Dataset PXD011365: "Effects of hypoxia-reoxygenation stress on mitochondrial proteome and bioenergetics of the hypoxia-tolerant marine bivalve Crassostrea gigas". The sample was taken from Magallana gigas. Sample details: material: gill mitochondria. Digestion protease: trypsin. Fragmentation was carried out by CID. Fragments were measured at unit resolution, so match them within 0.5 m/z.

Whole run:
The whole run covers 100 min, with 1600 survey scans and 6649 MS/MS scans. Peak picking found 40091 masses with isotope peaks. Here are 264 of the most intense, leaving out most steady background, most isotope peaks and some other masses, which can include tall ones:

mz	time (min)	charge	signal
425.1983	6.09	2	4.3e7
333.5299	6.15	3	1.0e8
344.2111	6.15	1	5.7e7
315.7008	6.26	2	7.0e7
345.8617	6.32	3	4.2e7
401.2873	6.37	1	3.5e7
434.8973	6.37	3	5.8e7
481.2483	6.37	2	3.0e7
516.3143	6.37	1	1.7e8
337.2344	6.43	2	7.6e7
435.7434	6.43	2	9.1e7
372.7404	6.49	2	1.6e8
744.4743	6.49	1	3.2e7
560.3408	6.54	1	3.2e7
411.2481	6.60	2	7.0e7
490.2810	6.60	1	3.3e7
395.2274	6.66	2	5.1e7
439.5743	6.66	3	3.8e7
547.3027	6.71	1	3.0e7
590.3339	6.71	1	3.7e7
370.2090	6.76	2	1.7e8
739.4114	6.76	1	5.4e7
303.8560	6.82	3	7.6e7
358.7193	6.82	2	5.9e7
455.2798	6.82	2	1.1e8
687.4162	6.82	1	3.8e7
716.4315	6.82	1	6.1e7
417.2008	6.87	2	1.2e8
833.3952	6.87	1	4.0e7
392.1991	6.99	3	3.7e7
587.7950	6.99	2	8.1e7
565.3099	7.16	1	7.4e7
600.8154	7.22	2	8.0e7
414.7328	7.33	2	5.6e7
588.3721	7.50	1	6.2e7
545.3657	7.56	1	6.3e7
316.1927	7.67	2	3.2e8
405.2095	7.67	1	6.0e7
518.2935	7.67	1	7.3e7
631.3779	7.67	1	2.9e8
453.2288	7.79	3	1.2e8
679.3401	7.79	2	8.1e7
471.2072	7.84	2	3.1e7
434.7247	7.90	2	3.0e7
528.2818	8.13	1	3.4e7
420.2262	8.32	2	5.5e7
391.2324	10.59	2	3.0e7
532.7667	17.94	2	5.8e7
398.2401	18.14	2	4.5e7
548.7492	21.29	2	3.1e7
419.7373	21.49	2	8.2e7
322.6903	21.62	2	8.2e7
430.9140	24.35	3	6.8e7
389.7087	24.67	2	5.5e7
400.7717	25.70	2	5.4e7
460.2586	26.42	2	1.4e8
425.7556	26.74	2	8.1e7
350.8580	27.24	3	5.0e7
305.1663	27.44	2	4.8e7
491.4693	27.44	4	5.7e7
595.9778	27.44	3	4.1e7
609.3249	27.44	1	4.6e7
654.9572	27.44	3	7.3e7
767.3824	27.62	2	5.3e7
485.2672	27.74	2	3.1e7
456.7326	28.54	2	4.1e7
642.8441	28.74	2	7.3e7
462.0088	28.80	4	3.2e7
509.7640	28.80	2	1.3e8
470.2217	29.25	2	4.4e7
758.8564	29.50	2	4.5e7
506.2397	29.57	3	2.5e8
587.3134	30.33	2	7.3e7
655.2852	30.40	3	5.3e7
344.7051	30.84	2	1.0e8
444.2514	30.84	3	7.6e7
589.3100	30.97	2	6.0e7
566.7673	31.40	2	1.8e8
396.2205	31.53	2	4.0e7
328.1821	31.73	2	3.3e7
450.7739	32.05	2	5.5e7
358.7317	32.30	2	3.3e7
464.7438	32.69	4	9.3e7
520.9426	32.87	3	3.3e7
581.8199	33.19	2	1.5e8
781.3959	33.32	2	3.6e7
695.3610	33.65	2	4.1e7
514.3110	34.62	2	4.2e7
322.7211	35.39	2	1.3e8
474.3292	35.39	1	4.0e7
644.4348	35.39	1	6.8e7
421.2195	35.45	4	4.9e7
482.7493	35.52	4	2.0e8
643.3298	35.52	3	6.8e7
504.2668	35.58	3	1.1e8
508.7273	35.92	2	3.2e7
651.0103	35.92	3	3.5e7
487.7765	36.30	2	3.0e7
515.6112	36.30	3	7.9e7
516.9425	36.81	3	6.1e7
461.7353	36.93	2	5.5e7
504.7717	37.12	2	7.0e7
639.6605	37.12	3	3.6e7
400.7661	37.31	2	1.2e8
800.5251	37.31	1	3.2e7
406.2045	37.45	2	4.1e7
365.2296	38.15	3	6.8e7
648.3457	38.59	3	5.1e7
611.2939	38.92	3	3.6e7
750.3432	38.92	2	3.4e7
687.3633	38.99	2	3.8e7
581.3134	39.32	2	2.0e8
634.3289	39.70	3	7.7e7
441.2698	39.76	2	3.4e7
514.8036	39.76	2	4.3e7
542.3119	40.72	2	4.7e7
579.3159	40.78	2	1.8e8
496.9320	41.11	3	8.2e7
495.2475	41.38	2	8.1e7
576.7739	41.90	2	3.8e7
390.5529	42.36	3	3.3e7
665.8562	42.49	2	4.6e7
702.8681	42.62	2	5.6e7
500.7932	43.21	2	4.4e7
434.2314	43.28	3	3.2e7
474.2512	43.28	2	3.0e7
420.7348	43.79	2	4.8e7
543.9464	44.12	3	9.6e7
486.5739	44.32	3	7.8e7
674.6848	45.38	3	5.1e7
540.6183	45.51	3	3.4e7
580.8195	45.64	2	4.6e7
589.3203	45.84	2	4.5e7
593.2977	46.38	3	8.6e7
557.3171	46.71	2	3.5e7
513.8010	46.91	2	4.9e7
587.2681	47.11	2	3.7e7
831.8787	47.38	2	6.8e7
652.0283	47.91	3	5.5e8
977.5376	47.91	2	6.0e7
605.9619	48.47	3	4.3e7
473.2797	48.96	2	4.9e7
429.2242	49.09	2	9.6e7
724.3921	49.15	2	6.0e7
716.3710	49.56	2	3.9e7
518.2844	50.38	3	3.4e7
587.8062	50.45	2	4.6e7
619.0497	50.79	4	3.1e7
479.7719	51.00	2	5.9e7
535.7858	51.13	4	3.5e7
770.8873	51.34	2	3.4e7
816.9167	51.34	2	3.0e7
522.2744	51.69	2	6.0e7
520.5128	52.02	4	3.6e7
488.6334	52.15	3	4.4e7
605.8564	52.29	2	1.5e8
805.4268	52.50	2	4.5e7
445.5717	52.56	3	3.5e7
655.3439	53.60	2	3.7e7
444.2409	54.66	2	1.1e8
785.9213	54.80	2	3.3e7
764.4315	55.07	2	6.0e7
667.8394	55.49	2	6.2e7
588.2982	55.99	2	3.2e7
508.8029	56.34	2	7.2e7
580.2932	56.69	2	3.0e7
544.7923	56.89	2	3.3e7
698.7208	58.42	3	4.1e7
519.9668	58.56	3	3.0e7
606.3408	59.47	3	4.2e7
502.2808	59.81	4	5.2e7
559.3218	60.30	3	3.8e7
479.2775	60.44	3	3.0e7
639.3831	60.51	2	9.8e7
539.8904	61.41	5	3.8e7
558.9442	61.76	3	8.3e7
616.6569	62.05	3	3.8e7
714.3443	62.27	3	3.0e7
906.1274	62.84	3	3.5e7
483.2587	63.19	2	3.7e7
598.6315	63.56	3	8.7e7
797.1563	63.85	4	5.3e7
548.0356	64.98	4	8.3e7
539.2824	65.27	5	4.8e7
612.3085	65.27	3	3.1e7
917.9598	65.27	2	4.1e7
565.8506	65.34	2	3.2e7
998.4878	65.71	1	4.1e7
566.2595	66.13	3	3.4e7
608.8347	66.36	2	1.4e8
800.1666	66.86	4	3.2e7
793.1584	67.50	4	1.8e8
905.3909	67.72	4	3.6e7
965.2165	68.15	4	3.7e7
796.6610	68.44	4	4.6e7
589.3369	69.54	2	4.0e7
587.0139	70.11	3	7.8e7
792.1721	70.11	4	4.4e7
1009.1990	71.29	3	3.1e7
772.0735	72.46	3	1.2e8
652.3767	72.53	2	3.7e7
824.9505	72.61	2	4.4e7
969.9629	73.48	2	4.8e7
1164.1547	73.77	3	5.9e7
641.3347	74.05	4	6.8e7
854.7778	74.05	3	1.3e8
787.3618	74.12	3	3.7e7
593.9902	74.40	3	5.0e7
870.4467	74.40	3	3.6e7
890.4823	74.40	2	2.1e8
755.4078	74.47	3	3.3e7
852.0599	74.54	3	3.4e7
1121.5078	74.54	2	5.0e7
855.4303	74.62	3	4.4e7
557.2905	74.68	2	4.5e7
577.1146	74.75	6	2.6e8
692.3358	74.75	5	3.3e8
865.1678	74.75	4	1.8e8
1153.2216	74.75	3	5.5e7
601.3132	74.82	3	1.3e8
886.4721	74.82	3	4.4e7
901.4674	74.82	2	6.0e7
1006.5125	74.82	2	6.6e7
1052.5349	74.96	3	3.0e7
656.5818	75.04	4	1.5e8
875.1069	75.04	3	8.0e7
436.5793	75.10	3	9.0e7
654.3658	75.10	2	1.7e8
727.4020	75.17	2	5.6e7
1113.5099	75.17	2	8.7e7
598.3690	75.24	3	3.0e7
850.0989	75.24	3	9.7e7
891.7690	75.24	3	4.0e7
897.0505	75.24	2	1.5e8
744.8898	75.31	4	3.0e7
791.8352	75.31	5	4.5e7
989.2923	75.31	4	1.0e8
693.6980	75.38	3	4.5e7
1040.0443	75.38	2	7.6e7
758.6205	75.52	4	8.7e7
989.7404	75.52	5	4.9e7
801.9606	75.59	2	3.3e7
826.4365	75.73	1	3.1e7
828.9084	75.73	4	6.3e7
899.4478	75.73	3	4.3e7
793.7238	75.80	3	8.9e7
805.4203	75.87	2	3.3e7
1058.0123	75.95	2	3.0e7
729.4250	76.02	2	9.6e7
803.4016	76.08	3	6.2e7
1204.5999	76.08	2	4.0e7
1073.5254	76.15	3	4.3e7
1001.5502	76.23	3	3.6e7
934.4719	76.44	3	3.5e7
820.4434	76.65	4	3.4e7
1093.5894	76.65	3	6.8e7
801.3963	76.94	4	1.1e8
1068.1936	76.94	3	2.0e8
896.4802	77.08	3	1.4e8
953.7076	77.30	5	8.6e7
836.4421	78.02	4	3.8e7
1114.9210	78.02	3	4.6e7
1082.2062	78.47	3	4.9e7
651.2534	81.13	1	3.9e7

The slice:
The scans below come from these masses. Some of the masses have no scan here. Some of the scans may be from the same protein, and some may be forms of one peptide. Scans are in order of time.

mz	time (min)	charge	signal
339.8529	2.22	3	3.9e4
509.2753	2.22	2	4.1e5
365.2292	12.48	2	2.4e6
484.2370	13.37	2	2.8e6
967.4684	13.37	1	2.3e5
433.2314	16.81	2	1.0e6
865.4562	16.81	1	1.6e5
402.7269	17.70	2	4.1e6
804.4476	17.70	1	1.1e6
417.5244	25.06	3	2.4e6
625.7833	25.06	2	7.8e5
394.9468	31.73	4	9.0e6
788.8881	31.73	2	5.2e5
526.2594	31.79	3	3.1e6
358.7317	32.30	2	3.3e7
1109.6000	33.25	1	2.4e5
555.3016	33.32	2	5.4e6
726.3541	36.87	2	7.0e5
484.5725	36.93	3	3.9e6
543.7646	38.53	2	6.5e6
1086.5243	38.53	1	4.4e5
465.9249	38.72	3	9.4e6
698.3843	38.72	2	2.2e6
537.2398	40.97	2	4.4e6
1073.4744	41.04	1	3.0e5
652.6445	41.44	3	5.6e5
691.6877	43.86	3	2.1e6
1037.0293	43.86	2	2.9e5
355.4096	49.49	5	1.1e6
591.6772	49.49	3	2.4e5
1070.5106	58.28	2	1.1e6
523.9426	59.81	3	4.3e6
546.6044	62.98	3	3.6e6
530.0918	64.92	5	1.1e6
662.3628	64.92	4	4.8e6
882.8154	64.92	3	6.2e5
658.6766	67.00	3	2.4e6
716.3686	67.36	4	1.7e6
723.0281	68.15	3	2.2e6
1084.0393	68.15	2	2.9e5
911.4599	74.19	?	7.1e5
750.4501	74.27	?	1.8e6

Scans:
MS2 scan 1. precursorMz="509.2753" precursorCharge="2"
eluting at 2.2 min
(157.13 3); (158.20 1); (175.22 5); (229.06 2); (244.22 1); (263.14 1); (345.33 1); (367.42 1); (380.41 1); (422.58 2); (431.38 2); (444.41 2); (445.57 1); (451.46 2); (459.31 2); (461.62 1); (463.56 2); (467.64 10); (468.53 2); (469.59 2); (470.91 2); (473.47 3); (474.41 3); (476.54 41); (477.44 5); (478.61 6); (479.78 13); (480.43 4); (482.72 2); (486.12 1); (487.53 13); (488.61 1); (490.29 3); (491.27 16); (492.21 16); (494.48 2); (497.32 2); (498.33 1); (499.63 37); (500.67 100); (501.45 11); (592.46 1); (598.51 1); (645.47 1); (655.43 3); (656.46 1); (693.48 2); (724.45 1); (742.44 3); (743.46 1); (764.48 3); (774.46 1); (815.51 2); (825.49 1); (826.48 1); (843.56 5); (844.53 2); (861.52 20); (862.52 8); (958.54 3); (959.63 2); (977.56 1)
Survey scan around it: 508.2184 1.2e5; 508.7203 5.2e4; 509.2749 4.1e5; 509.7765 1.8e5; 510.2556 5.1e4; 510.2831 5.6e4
Assigned peaks: 175.22 -> y1 +R | 764.48 -> y8 | 861.52 -> y9 +P | 655.43 -> b7 | 742.44 -> b8 +S | 157.13 -> y1-H2O | 480.43 -> b5-NH3 | 500.67 -> parent-H2O++ | 656.46 -> b7 isotope | 743.46 -> b8 isotope | 862.52 -> y9 isotope
Assignment: RPATATGSTR
Chance of being right: 99%
Protein: Microtubule-associated protein futsch (CGI_10019640, K1PNL0, Magallana gigas)

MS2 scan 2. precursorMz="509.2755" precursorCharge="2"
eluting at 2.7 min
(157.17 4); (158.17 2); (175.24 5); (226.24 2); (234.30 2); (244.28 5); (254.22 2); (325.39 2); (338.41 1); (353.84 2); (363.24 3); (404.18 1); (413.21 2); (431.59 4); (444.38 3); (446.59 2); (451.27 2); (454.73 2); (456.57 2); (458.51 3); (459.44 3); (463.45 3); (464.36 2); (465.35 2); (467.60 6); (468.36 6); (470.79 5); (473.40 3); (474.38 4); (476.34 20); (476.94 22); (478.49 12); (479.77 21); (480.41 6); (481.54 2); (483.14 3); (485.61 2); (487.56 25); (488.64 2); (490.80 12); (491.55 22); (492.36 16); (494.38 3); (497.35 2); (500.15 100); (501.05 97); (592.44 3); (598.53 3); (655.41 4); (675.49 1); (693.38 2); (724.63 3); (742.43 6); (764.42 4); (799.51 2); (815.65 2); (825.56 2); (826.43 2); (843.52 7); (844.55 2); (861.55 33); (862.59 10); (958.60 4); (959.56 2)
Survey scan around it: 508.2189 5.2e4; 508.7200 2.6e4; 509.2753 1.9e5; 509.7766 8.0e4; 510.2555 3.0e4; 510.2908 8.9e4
Same precursor as scan 1. The peaks in common include that scan's b7, b8, y1, y8 and y9.
Assigned peaks: 175.24 -> y1 +R | 363.24 -> y3 +ST | 592.44 -> y6 +ATG | 693.38 -> y7 +T | 764.42 -> y8 +A | 861.55 -> y9 +P | 497.35 -> b5 | 598.53 -> b6 +T | 655.41 -> b7 +G | 742.43 -> b8 +S | 157.17 -> y1-H2O | 480.41 -> b5-NH3 | 825.56 -> b9-H2O | 500.15 -> parent-H2O++ | 481.54 -> b5-NH3 isotope | 862.59 -> y9 isotope
Assignment: RPATATGSTR
Chance of being right: 99%
Protein: Microtubule-associated protein futsch (CGI_10019640, K1PNL0, Magallana gigas)

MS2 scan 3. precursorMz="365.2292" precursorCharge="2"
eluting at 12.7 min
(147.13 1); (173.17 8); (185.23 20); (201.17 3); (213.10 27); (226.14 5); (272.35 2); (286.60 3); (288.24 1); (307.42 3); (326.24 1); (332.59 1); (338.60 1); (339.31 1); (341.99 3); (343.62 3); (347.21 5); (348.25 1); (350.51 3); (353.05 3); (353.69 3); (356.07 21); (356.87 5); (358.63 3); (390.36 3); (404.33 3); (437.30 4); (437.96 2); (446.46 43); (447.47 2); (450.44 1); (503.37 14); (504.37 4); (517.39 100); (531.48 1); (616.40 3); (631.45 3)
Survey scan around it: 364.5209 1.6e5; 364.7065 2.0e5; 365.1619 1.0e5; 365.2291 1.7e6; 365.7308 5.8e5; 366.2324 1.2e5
Assigned peaks: no ion series assigned
Assignment: unassigned

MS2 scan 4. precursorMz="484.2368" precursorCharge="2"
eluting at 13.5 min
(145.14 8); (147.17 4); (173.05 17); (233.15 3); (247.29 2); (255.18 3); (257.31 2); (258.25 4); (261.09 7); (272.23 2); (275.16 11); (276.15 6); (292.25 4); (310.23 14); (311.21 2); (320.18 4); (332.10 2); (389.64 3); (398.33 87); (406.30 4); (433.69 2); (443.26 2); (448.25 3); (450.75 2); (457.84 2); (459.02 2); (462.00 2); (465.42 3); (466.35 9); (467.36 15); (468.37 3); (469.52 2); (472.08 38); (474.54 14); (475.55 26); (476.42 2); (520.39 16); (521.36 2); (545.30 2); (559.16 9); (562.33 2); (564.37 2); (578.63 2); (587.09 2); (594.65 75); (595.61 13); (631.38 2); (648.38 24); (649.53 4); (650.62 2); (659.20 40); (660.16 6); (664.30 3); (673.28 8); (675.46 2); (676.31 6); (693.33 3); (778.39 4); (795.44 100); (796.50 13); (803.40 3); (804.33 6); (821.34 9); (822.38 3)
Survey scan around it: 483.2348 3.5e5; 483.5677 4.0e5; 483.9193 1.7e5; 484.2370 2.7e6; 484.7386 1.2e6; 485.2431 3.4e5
Assigned peaks: 147.17 -> y1 +K | 275.16 -> y2 +Q | 406.30 -> y3 +M | 520.39 -> y4 +N | 648.38 -> y5 +Q | 795.44 -> y6 +F | 398.33 -> y6++ | 433.69 -> y7++ +A | 173.05 -> b2 +TA | 320.18 -> b3 +F | 448.25 -> b4 +Q | 562.33 -> b5 +N | 693.33 -> b6 +M | 821.34 -> b7 +Q | 258.25 -> y2-NH3 | 631.38 -> y5-NH3 | 778.39 -> y6-NH3 | 545.30 -> b5-NH3 | 676.31 -> b6-NH3 | 803.40 -> b7-H2O | 804.33 -> b7-NH3 | 145.14 -> a2 | 292.25 -> a3 | 475.55 -> parent-H2O++ | 521.36 -> y4 isotope | 649.53 -> y5 isotope | 796.50 -> y6 isotope | 822.38 -> b7 isotope
Assignment: TAFQNMQK
Chance of being right: 99%
Protein: Uncharacterized protein (A0A8W8JUY0, Magallana gigas)

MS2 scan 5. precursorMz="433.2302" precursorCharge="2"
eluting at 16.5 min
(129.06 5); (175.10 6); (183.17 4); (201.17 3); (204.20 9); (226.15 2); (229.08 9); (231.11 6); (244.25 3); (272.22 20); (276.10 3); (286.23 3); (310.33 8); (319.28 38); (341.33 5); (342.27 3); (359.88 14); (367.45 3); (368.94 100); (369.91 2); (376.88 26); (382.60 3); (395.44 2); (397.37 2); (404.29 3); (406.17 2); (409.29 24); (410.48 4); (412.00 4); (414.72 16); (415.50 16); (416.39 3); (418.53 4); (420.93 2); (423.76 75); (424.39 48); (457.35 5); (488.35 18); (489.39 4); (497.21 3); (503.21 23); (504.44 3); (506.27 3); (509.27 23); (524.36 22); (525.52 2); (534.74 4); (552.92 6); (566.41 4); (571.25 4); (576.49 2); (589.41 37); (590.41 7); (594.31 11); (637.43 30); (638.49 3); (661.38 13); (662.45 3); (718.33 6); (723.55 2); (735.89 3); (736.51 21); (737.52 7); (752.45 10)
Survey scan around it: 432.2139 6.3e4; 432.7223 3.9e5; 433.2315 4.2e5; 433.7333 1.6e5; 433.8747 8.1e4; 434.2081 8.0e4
Assigned peaks: 175.10 -> y1 +R | 272.22 -> y2 +P | 409.29 -> y3 +H | 524.36 -> y4 +D | 637.43 -> y5 +I | 319.28 -> y5++ | 752.45 -> y6 +D | 376.88 -> y6++ | 229.08 -> b2 +ID | 342.27 -> b3 +I | 457.35 -> b4 +D | 594.31 -> b5 +H | 506.27 -> y4-H2O | 310.33 -> y5-H2O++ | 201.17 -> a2 | 423.76 -> parent-H2O++ | 410.48 -> y3 isotope | 525.52 -> y4 isotope | 638.49 -> y5 isotope
Assignment: IDIDHPR
Chance of being right: 99%
Protein: Sidoreflexin (A0A8W8IXI8, Magallana gigas)

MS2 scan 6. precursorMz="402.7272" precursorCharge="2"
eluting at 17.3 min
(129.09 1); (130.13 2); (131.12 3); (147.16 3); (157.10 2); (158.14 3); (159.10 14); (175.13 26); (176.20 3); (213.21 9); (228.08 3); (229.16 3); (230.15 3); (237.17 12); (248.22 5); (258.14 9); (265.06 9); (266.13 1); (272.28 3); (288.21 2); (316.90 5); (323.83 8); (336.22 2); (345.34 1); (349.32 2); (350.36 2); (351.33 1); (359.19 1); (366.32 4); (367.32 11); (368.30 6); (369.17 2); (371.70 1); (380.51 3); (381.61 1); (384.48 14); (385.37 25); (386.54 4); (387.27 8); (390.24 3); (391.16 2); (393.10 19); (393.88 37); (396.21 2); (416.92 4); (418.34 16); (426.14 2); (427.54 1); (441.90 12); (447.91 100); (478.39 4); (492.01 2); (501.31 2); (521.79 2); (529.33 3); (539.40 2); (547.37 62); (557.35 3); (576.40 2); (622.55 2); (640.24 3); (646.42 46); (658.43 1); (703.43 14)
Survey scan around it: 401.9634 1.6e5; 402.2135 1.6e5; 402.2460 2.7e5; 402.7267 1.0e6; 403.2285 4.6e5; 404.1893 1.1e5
Assigned peaks: 147.16 -> y1 +K | 248.22 -> y2 +T | 418.34 -> y4 +GL | 547.37 -> y5 +E | 646.42 -> y6 +V | 323.83 -> y6++ | 703.43 -> y7 +G | 159.10 -> b2 +TG | 258.14 -> b3 +V | 387.27 -> b4 +E | 557.35 -> b6 +GL | 131.12 -> a2 | 393.88 -> parent-H2O++
Assignment: TGVEGLTK
Chance of being right: 99%
Protein: 2,4-dienoyl-CoA reductase, mitochondrial (A0A8W8K5N2, Magallana gigas)

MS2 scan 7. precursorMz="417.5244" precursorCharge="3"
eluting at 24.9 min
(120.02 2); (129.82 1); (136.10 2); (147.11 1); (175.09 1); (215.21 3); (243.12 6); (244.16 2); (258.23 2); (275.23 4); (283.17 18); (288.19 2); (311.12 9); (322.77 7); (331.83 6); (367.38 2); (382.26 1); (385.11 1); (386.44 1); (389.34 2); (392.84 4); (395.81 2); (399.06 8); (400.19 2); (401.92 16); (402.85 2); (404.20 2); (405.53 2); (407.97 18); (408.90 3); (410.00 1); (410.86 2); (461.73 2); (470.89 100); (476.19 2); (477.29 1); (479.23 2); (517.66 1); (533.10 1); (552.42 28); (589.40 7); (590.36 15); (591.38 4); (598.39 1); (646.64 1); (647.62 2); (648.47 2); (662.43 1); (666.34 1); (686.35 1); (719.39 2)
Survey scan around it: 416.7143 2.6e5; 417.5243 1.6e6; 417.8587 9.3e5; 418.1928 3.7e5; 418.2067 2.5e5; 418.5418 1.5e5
Assigned peaks: 275.23 -> y2 +KK | 404.20 -> y3 +E | 331.83 -> y5++ +EE | 389.34 -> y6++ +D | 470.89 -> y7++ +Y | 552.42 -> y8++ +Y | 311.12 -> b2 +FY | 589.40 -> b4 +YD | 322.77 -> y5-H2O++ | 283.17 -> a2
Assignment: FYYDEEEKK
Chance of being right: 99%
Protein: Uncharacterized protein (A0A8W8JUY0, Magallana gigas)

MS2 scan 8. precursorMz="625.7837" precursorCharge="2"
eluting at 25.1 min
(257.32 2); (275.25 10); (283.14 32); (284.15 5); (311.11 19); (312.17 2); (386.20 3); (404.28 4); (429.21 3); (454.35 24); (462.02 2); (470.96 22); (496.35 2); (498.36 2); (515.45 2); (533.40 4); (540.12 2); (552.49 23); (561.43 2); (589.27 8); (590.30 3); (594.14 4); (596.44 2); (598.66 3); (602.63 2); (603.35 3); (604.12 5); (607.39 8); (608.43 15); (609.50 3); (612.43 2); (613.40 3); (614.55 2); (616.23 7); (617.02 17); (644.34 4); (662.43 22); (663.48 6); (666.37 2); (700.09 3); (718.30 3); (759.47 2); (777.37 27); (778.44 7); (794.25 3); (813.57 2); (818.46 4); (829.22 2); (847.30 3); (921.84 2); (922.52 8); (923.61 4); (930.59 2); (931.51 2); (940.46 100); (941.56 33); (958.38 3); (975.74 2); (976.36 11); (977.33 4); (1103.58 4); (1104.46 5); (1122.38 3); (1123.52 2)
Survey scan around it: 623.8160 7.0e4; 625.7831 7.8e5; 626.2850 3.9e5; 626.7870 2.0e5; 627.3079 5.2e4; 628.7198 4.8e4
Same neutral mass as scan 7, in a different charge state and at about the same time. Recurring here: that scan's b2, b4, y2, y3, y7++ and y8++.
Assigned peaks: 275.25 -> y2 +KK | 404.28 -> y3 +E | 533.40 -> y4 +E | 662.43 -> y5 +E | 777.37 -> y6 +D | 940.46 -> y7 +Y | 470.96 -> y7++ | 1103.58 -> y8 +Y | 552.49 -> y8++ | 311.11 -> b2 +FY | 589.27 -> b4 +YD | 718.30 -> b5 +E | 847.30 -> b6 +E | 976.36 -> b7 +E | 1104.46 -> b8 +K | 386.20 -> y3-H2O | 644.34 -> y5-H2O | 759.47 -> y6-H2O | 922.52 -> y7-H2O | 958.38 -> b7-H2O | 283.14 -> a2 | 617.02 -> parent-H2O++ | 590.30 -> b4 isotope | 663.48 -> y5 isotope | 778.44 -> y6 isotope | 923.61 -> y7-H2O isotope | 941.56 -> y7 isotope | 977.33 -> b7 isotope
Assignment: FYYDEEEKK
Chance of being right: 99%
Protein: Uncharacterized protein (A0A8W8JUY0, Magallana gigas)

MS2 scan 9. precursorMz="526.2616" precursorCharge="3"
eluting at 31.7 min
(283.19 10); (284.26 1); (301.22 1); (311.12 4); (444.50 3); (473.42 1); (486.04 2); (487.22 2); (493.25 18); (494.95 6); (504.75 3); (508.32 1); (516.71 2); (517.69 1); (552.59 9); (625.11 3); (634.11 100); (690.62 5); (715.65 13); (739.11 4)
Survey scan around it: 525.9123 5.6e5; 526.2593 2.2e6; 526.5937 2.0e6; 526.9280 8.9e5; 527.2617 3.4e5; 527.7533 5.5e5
Relative to scan 8, the neutral mass is about 326.21 Da heavier. Shared peaks include scan 8's b2. Moved by the same mass, divided by the ion's charge: scan 8's y7++ to 634.11 (y10++ here), y8++ to 715.65 (y11++ here).
Assigned peaks: 494.95 -> y8++ | 634.11 -> y10++ +YD | 715.65 -> y11++ +Y | 311.12 -> b2 +FY | 283.19 -> a2 | 552.59 -> y9++ or b8++
Assignment: FYYDEEEKKVAR
Chance of being right: 90%
Protein: Uncharacterized protein (A0A8W8JUY0, Magallana gigas)

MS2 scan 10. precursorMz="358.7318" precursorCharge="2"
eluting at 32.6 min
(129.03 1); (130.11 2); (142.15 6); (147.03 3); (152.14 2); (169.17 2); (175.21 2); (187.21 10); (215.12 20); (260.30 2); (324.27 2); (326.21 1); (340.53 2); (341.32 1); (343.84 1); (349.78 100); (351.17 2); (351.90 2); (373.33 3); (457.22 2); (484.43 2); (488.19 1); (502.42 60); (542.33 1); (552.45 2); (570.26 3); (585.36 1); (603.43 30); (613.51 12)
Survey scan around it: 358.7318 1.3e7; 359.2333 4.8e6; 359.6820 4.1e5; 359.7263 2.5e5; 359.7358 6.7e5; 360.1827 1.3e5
Assigned peaks: no ion series assigned
Assignment: unassigned

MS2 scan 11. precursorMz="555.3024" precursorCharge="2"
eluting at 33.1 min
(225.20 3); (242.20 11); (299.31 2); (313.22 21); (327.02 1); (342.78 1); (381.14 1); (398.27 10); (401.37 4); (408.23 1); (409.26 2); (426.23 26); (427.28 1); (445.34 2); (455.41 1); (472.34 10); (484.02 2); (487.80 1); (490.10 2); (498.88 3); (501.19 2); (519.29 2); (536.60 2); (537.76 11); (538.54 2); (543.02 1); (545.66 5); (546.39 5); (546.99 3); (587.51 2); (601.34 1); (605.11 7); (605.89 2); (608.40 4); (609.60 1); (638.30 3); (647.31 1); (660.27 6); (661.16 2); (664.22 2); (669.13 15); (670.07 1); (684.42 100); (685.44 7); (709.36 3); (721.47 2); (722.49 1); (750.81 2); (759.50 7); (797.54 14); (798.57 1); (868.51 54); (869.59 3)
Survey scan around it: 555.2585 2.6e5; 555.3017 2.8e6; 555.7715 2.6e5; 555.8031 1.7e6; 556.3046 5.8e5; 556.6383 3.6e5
Assigned peaks: 401.37 -> y3 +PER | 472.34 -> y4 +A | 684.42 -> y6 +PD | 797.54 -> y7 +L | 868.51 -> y8 +A | 498.88 -> y9++ +Q | 242.20 -> b2 +IQ | 313.22 -> b3 +A | 426.23 -> b4 +L | 638.30 -> b6 +PD | 709.36 -> b7 +A | 225.20 -> b2-NH3 | 409.26 -> b4-NH3 | 398.27 -> a4 | 546.39 -> parent-H2O++ | 427.28 -> b4 isotope | 685.44 -> y6 isotope | 798.57 -> y7 isotope | 869.59 -> y8 isotope
Assignment: IQALPDAPER
Chance of being right: 99%
Protein: Sidoreflexin (A0A8W8IXI8, Magallana gigas)

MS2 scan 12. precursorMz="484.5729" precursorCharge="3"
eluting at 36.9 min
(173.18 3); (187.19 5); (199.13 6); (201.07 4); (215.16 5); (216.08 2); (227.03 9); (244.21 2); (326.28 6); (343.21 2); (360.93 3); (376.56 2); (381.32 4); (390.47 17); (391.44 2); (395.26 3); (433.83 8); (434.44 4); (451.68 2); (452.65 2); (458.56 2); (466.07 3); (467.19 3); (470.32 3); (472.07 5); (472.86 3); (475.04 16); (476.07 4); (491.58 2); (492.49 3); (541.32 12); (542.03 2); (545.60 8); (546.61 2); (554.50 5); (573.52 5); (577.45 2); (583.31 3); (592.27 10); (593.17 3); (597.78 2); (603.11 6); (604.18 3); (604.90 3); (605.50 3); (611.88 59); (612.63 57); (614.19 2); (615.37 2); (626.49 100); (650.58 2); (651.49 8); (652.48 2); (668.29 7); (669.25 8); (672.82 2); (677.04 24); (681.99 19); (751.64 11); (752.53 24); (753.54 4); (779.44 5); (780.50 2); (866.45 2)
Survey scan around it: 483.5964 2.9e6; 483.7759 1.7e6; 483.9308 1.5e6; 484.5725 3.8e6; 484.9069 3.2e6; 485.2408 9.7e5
Assigned peaks: 651.49 -> y5 | 390.47 -> y6++ +E | 541.32 -> y8++ +DW | 626.49 -> y10++ +GI | 677.04 -> y11++ +T | 201.07 -> b2 +VT | 173.18 -> a2 | 475.04 -> y7-H2O++ or y7-NH3++ | 652.48 -> y5 isotope
Assignment: VTGIDWEPQHNR
Chance of being right: 99%
Protein: Actin-related protein 2/3 complex subunit (A0A8W8JBS8, Magallana gigas)

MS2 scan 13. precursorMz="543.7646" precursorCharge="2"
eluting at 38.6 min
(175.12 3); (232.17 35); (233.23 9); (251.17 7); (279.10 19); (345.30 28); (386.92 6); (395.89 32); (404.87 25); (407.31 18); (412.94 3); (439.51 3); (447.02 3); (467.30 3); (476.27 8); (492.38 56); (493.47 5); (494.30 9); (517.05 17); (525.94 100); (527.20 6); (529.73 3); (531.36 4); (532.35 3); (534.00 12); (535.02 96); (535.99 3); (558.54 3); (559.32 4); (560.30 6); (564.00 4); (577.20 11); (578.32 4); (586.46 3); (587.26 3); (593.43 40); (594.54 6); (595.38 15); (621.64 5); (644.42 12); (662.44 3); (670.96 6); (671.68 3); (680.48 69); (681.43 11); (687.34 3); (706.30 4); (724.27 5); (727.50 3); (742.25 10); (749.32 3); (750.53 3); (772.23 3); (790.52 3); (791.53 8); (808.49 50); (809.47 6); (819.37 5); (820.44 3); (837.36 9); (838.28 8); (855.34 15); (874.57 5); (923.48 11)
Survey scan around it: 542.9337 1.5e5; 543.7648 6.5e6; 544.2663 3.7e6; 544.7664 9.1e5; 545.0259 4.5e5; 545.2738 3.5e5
Assigned peaks: 175.12 -> y1 +R | 232.17 -> y2 +G | 345.30 -> y3 +I | 492.38 -> y4 +F | 593.43 -> y5 +T | 680.48 -> y6 +S | 808.49 -> y7 +Q | 404.87 -> y7++ | 923.48 -> y8 +D | 279.10 -> b2 +YD | 407.31 -> b3 +Q | 494.30 -> b4 +S | 595.38 -> b5 +T | 742.25 -> b6 +F | 855.34 -> b7 +I | 662.44 -> y6-H2O | 790.52 -> y7-H2O | 791.53 -> y7-NH3 | 395.89 -> y7-H2O++ | 476.27 -> b4-H2O | 577.20 -> b5-H2O | 837.36 -> b7-H2O | 251.17 -> a2 | 535.02 -> parent-H2O++ | 493.47 -> y4 isotope | 594.54 -> y5 isotope | 681.43 -> y6 isotope | 809.47 -> y7 isotope
Assignment: YDQSTFIGR
Chance of being right: 99%
Protein: Sidoreflexin (A0A8W8IXI8, Magallana gigas)

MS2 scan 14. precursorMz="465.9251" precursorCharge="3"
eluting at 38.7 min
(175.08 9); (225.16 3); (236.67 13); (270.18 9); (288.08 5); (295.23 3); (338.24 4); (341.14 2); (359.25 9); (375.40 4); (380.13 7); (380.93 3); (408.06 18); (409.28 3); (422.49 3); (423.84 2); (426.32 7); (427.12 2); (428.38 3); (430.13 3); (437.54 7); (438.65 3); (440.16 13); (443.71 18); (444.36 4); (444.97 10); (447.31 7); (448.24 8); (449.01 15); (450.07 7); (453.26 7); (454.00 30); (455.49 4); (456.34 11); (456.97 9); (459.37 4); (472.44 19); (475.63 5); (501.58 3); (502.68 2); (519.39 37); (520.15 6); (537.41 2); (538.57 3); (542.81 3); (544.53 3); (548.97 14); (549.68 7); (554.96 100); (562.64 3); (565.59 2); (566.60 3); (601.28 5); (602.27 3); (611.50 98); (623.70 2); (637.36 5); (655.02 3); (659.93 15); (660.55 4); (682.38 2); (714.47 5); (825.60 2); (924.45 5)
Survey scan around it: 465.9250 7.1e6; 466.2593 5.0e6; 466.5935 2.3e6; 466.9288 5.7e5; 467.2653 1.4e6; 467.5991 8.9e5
Assigned peaks: 375.40 -> y3 +SIR | 472.44 -> y4 +P | 236.67 -> y4++ | 601.28 -> y5 +E | 714.47 -> y6 +L | 426.32 -> y7++ +H | 519.39 -> y9++ +VS | 408.06 -> y11+++ +LA | 655.02 -> y12++ +S | 359.25 -> b4 | 682.38 -> b7 +VSH | 924.45 -> b9 +LE | 440.16 -> b5-H2O | 454.00 -> b9-H2O++ | 175.08 -> y1 or b2 | 270.18 -> b3-H2O or y2-H2O | 554.96 -> y10++ or b11++ | 611.50 -> y11++ or b12++
Assignment: SSLAVSHLEPSIR
Chance of being right: 99%
Protein: Sidoreflexin (A0A8W8IXI8, Magallana gigas)

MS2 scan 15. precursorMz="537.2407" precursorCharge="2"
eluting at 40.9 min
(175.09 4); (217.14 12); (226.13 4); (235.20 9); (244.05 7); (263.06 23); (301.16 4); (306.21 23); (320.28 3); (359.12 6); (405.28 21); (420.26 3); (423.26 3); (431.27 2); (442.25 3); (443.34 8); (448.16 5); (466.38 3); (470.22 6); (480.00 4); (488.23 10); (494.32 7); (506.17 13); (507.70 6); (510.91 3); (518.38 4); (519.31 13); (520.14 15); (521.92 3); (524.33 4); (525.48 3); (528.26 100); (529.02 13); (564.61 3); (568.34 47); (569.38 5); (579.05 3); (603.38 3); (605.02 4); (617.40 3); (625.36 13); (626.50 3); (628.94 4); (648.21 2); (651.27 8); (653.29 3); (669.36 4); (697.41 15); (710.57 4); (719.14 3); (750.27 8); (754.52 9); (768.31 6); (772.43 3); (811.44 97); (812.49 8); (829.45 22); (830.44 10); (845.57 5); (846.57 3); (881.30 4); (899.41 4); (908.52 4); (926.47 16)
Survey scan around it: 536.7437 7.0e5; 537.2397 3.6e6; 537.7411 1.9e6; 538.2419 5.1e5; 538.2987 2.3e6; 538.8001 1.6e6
Assigned peaks: 175.09 -> y1 +R | 306.21 -> y2 +M | 405.28 -> y3 +V | 568.34 -> y4 +Y | 697.41 -> y5 +E | 754.52 -> y6 +G | 811.44 -> y7 +G | 926.47 -> y8 +D | 263.06 -> b2 +FD | 320.28 -> b3 +G | 506.17 -> b5 +GE | 669.36 -> b6 +Y | 768.31 -> b7 +V | 899.41 -> b8 +M | 908.52 -> y8-H2O | 359.12 -> b4-H2O | 488.23 -> b5-H2O | 651.27 -> b6-H2O | 750.27 -> b7-H2O | 881.30 -> b8-H2O | 235.20 -> a2 | 528.26 -> parent-H2O++ | 569.38 -> y4 isotope | 812.49 -> y7 isotope
Assignment: FDGGEYVMR
Chance of being right: 99%
Protein: 2,4-dienoyl-CoA reductase, mitochondrial (A0A8W8K5N2, Magallana gigas)

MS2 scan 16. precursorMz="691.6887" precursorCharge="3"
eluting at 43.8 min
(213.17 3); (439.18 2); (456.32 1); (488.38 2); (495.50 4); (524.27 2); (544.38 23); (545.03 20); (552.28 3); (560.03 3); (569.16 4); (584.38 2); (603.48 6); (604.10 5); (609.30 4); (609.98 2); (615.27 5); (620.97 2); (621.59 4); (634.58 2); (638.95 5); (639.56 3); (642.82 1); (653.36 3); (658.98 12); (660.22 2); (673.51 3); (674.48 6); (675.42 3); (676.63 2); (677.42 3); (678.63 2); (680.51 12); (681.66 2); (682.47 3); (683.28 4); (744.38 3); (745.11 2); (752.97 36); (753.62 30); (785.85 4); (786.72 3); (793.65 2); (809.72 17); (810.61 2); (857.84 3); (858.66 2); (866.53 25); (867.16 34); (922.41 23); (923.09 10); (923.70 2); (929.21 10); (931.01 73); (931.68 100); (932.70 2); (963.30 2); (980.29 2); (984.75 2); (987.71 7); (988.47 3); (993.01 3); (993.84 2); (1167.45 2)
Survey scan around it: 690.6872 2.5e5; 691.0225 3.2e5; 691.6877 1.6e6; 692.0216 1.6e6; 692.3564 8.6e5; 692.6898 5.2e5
Assigned peaks: 560.03 -> y9++ | 638.95 -> y11++ +AS | 752.97 -> y13++ +NN | 809.72 -> y14++ +L | 866.53 -> y15++ +N | 931.01 -> y16++ +E | 987.71 -> y17++ +L | 658.98 -> y17+++ | 213.17 -> b2 +VL | 456.32 -> b4 +EN | 683.28 -> b6 +LN | 793.65 -> b14++ | 439.18 -> b4-NH3 | 552.28 -> b5-NH3 | 922.41 -> y16-NH3++ or y16-H2O++
Assignment: VLENLNNASEERTDVLEK
Chance of being right: 99%
Protein: Tropomyosin (A0A8W8HL87, Magallana gigas)

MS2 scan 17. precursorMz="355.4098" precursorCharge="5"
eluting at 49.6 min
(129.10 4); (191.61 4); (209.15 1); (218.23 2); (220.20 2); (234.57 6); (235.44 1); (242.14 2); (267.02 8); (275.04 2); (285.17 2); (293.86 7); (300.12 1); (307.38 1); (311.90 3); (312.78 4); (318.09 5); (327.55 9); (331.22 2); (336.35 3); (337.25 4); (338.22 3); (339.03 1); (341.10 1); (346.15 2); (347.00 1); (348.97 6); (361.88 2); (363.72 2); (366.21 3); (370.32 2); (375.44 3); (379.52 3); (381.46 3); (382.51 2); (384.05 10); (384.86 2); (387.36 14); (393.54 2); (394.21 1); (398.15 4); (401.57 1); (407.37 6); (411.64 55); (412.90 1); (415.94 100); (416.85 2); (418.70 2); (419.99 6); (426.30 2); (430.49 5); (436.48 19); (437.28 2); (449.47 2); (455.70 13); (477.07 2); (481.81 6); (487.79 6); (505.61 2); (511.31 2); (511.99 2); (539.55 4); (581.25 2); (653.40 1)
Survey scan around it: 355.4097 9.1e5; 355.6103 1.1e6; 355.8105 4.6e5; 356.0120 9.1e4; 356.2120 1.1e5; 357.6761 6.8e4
Assigned peaks: 384.05 -> y7++ | 419.99 -> y8++ +A | 387.36 -> y11+++ +AHL | 436.48 -> y12+++ +F | 455.70 -> y13+++ +G | 411.64 -> b8++
Assignment: IKAPGFAHLAALDHIAK
Chance of being right: 99%
Protein: Complex I-49kD (CGI_10009185, K1Q812, Magallana gigas)

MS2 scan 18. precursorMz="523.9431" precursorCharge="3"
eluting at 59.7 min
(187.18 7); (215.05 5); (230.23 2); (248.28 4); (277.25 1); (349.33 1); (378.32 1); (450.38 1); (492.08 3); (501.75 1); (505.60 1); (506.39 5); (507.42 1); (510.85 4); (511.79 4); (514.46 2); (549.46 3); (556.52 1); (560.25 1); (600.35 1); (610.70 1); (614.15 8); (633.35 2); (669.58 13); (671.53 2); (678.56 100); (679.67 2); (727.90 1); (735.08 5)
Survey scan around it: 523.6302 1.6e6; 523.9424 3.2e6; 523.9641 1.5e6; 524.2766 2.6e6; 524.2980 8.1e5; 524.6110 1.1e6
Assigned peaks: 492.08 -> y9++ | 614.15 -> y11++ +DE | 678.56 -> y12++ +E | 735.08 -> y13++ +L | 215.05 -> b2 +TL | 669.58 -> y12-H2O++ | 187.18 -> a2
Assignment: TLEDELHVATNSLK
Chance of being right: 90%
Protein: Tropomyosin (A0A8W8HL87, Magallana gigas)

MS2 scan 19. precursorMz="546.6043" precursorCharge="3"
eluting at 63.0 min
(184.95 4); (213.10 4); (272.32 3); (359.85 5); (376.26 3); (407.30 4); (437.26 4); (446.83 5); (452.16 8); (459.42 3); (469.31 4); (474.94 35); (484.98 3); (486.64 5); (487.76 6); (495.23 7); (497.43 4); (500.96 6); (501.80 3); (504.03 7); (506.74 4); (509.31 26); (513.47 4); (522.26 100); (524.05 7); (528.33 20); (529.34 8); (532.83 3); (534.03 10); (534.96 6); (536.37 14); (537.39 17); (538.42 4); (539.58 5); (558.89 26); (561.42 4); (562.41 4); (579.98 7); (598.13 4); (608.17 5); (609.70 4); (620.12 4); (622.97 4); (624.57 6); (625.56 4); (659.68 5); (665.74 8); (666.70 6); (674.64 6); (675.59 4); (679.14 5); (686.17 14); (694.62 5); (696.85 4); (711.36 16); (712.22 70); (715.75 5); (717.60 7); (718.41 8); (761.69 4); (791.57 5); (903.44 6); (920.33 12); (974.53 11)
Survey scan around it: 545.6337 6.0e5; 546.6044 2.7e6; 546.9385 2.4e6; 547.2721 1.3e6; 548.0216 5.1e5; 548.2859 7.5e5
Assigned peaks: no ion series assigned
Assignment: no confident match

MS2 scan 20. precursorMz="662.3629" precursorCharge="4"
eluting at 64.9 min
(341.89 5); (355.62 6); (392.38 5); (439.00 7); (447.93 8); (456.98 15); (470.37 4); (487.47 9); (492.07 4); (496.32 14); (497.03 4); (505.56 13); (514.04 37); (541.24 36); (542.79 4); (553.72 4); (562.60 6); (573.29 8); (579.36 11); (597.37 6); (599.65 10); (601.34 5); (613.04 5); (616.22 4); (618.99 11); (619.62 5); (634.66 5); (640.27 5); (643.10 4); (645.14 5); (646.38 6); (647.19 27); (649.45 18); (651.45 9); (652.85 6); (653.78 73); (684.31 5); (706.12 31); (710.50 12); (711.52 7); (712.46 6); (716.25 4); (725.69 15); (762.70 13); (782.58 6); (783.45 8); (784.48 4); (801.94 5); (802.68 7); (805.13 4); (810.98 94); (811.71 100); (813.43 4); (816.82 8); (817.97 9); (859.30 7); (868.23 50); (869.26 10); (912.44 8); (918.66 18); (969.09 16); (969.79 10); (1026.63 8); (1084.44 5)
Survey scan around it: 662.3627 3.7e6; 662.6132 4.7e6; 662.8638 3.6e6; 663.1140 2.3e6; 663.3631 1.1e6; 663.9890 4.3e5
Assigned peaks: 470.37 -> y4 | 783.45 -> y7 +AEL | 1084.44 -> y10 +ATE | 599.65 -> y11++ +L | 706.12 -> y13++ +NV | 762.70 -> y14++ +L | 810.98 -> y15++ +P | 541.24 -> y15+++ | 918.66 -> y17++ +TN | 969.09 -> y18++ +T | 597.37 -> b5 | 710.50 -> b6 +I | 1026.63 -> b9 +TTN | 514.04 -> b9++ | 618.99 -> b11++ +PL | 725.69 -> b13++ +NV | 817.97 -> b15++ +LA | 456.98 -> b8++ or y8++ | 868.23 -> b16++ or y16++ | 912.44 -> y8 or b8 | 711.52 -> b6 isotope | 784.48 -> y7 isotope
Assignment: AKHFLITTNPLNVLATEAELDHAK
Chance of being right: 99%
Protein: Sidoreflexin (A0A8W8IXI8, Magallana gigas)

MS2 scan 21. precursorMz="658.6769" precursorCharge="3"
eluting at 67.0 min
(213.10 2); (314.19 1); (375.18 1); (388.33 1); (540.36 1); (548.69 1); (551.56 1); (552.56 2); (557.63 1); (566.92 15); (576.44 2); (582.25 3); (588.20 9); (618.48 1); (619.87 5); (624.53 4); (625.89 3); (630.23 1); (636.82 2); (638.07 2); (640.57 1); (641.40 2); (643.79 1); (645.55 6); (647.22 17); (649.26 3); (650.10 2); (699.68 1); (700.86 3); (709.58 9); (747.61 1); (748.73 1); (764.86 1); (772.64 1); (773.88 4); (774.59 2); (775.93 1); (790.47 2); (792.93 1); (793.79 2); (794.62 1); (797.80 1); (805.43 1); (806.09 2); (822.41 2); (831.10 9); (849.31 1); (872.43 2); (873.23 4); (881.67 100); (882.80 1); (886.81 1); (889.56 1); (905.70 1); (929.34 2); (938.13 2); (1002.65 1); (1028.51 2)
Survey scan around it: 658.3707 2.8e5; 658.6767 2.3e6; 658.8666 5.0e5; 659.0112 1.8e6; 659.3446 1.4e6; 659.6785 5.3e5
Assigned peaks: 645.55 -> y10++ | 709.58 -> y11++ +Q | 773.88 -> y12++ +E | 831.10 -> y13++ +N | 881.67 -> y14++ +T | 588.20 -> y14+++ | 625.89 -> y15+++ +I
Assignment: VITNEQWDQLEAMIRK
Chance of being right: 99%
Protein: 2,4-dienoyl-CoA reductase, mitochondrial (A0A8W8K5N2, Magallana gigas)

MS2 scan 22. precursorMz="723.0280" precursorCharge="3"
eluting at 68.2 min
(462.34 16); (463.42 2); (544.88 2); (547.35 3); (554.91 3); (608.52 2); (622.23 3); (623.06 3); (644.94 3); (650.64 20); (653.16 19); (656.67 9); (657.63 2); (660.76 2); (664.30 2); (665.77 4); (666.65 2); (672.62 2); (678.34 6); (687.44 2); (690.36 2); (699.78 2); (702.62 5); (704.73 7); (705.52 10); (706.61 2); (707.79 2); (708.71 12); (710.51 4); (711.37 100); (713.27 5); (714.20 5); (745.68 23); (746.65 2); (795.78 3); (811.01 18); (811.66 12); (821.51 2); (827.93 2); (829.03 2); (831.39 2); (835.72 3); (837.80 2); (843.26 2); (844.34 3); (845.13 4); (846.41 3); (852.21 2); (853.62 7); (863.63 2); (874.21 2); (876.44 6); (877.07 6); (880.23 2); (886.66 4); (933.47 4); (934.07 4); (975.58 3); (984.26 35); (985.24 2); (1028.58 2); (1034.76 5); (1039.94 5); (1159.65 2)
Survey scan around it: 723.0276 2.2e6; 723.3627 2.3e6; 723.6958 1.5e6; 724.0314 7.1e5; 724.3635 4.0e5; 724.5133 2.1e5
Assigned peaks: 462.34 -> y4 | 554.91 -> y9++ | 653.16 -> y11++ +PV | 745.68 -> y13++ +GQ | 811.01 -> y14++ +M | 876.44 -> y15++ +M | 933.47 -> y16++ +N | 984.26 -> y17++ +T | 547.35 -> b5 | 678.34 -> b6 +M | 608.52 -> b11++ | 665.77 -> b12++ +D | 853.62 -> b15++ +IFD | 708.71 -> y12-NH3++ | 656.67 -> y17+++ or b12-H2O++ | 463.42 -> y4 isotope
Assignment: VTTNMMGQPVRDIFDFPAK
Chance of being right: 99%
Protein: Uncharacterized protein (A0A8W8JUY0, Magallana gigas)

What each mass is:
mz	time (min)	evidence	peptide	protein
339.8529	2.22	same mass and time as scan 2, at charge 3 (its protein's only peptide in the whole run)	RPATATGSTR	Microtubule-associated protein futsch (K1PNL0) (rests on one peptide)
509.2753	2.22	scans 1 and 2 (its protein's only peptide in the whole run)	RPATATGSTR	Microtubule-associated protein futsch (K1PNL0) (rests on one peptide)
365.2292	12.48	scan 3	no label	-
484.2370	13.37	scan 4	TAFQNMQK	Uncharacterized protein (A0A8W8JUY0)
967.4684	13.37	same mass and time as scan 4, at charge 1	TAFQNMQK	Uncharacterized protein (A0A8W8JUY0)
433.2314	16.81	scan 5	IDIDHPR	Sidoreflexin (A0A8W8IXI8)
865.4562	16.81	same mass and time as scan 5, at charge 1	IDIDHPR	Sidoreflexin (A0A8W8IXI8)
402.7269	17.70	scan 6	TGVEGLTK	2,4-dienoyl-CoA reductase, mitochondrial (A0A8W8K5N2)
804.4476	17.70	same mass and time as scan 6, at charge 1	TGVEGLTK	2,4-dienoyl-CoA reductase, mitochondrial (A0A8W8K5N2)
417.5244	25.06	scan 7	FYYDEEEKK	Uncharacterized protein (A0A8W8JUY0)
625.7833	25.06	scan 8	FYYDEEEKK	Uncharacterized protein (A0A8W8JUY0)
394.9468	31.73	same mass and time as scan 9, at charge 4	FYYDEEEKKVAR	Uncharacterized protein (A0A8W8JUY0)
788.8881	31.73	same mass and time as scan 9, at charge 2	FYYDEEEKKVAR	Uncharacterized protein (A0A8W8JUY0)
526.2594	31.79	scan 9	FYYDEEEKKVAR	Uncharacterized protein (A0A8W8JUY0)
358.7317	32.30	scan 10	no label	-
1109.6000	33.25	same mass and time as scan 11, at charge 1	IQALPDAPER	Sidoreflexin (A0A8W8IXI8)
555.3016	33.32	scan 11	IQALPDAPER	Sidoreflexin (A0A8W8IXI8)
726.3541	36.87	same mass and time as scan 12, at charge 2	VTGIDWEPQHNR	Actin-related protein 2/3 complex subunit (A0A8W8JBS8)
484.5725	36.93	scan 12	VTGIDWEPQHNR	Actin-related protein 2/3 complex subunit (A0A8W8JBS8)
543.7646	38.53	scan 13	YDQSTFIGR	Sidoreflexin (A0A8W8IXI8)
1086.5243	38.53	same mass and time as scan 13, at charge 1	YDQSTFIGR	Sidoreflexin (A0A8W8IXI8)
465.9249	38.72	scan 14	SSLAVSHLEPSIR	Sidoreflexin (A0A8W8IXI8)
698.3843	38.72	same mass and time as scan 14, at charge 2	SSLAVSHLEPSIR	Sidoreflexin (A0A8W8IXI8)
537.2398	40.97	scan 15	FDGGEYVMR	2,4-dienoyl-CoA reductase, mitochondrial (A0A8W8K5N2)
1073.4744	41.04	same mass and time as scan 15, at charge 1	FDGGEYVMR	2,4-dienoyl-CoA reductase, mitochondrial (A0A8W8K5N2)
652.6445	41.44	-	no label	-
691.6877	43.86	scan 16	VLENLNNASEERTDVLEK	Tropomyosin (A0A8W8HL87)
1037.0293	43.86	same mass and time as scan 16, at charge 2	VLENLNNASEERTDVLEK	Tropomyosin (A0A8W8HL87)
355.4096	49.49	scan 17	IKAPGFAHLAALDHIAK	Complex I-49kD (K1Q812)
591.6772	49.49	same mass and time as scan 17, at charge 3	IKAPGFAHLAALDHIAK	Complex I-49kD (K1Q812)
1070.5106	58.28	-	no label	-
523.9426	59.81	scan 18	TLEDELHVATNSLK	Tropomyosin (A0A8W8HL87)
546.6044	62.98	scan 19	no label	-
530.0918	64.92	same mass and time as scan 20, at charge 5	AKHFLITTNPLNVLATEAELDHAK	Sidoreflexin (A0A8W8IXI8)
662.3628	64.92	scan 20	AKHFLITTNPLNVLATEAELDHAK	Sidoreflexin (A0A8W8IXI8)
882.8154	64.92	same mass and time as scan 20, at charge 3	AKHFLITTNPLNVLATEAELDHAK	Sidoreflexin (A0A8W8IXI8)
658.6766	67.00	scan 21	VITNEQWDQLEAMIRK	2,4-dienoyl-CoA reductase, mitochondrial (A0A8W8K5N2)
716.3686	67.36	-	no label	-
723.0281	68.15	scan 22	VTTNMMGQPVRDIFDFPAK	Uncharacterized protein (A0A8W8JUY0)
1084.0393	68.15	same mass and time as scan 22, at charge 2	VTTNMMGQPVRDIFDFPAK	Uncharacterized protein (A0A8W8JUY0)
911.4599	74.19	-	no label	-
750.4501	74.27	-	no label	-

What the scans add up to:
- Scans 4, 7, 8, 9 and 22: 4 peptides of Uncharacterized protein (A0A8W8JUY0, Magallana gigas). These scans cover residues 43-81 of its 220 residues.
- Scans 5, 11, 13, 14 and 20: 5 peptides of Sidoreflexin (A0A8W8IXI8, Magallana gigas). These scans cover residues 30-69, 312-324 and 327-336 of its 343 residues.
- Scans 6, 15 and 21: 3 peptides of 2,4-dienoyl-CoA reductase, mitochondrial (A0A8W8K5N2, Magallana gigas). These scans cover residues 221-228, 305-313 and 322-337 of its 341 residues.
- Scans 16 and 18: 2 peptides of Tropomyosin (A0A8W8HL87, Magallana gigas). These scans cover residues 129-146 and 192-205 of its 284 residues.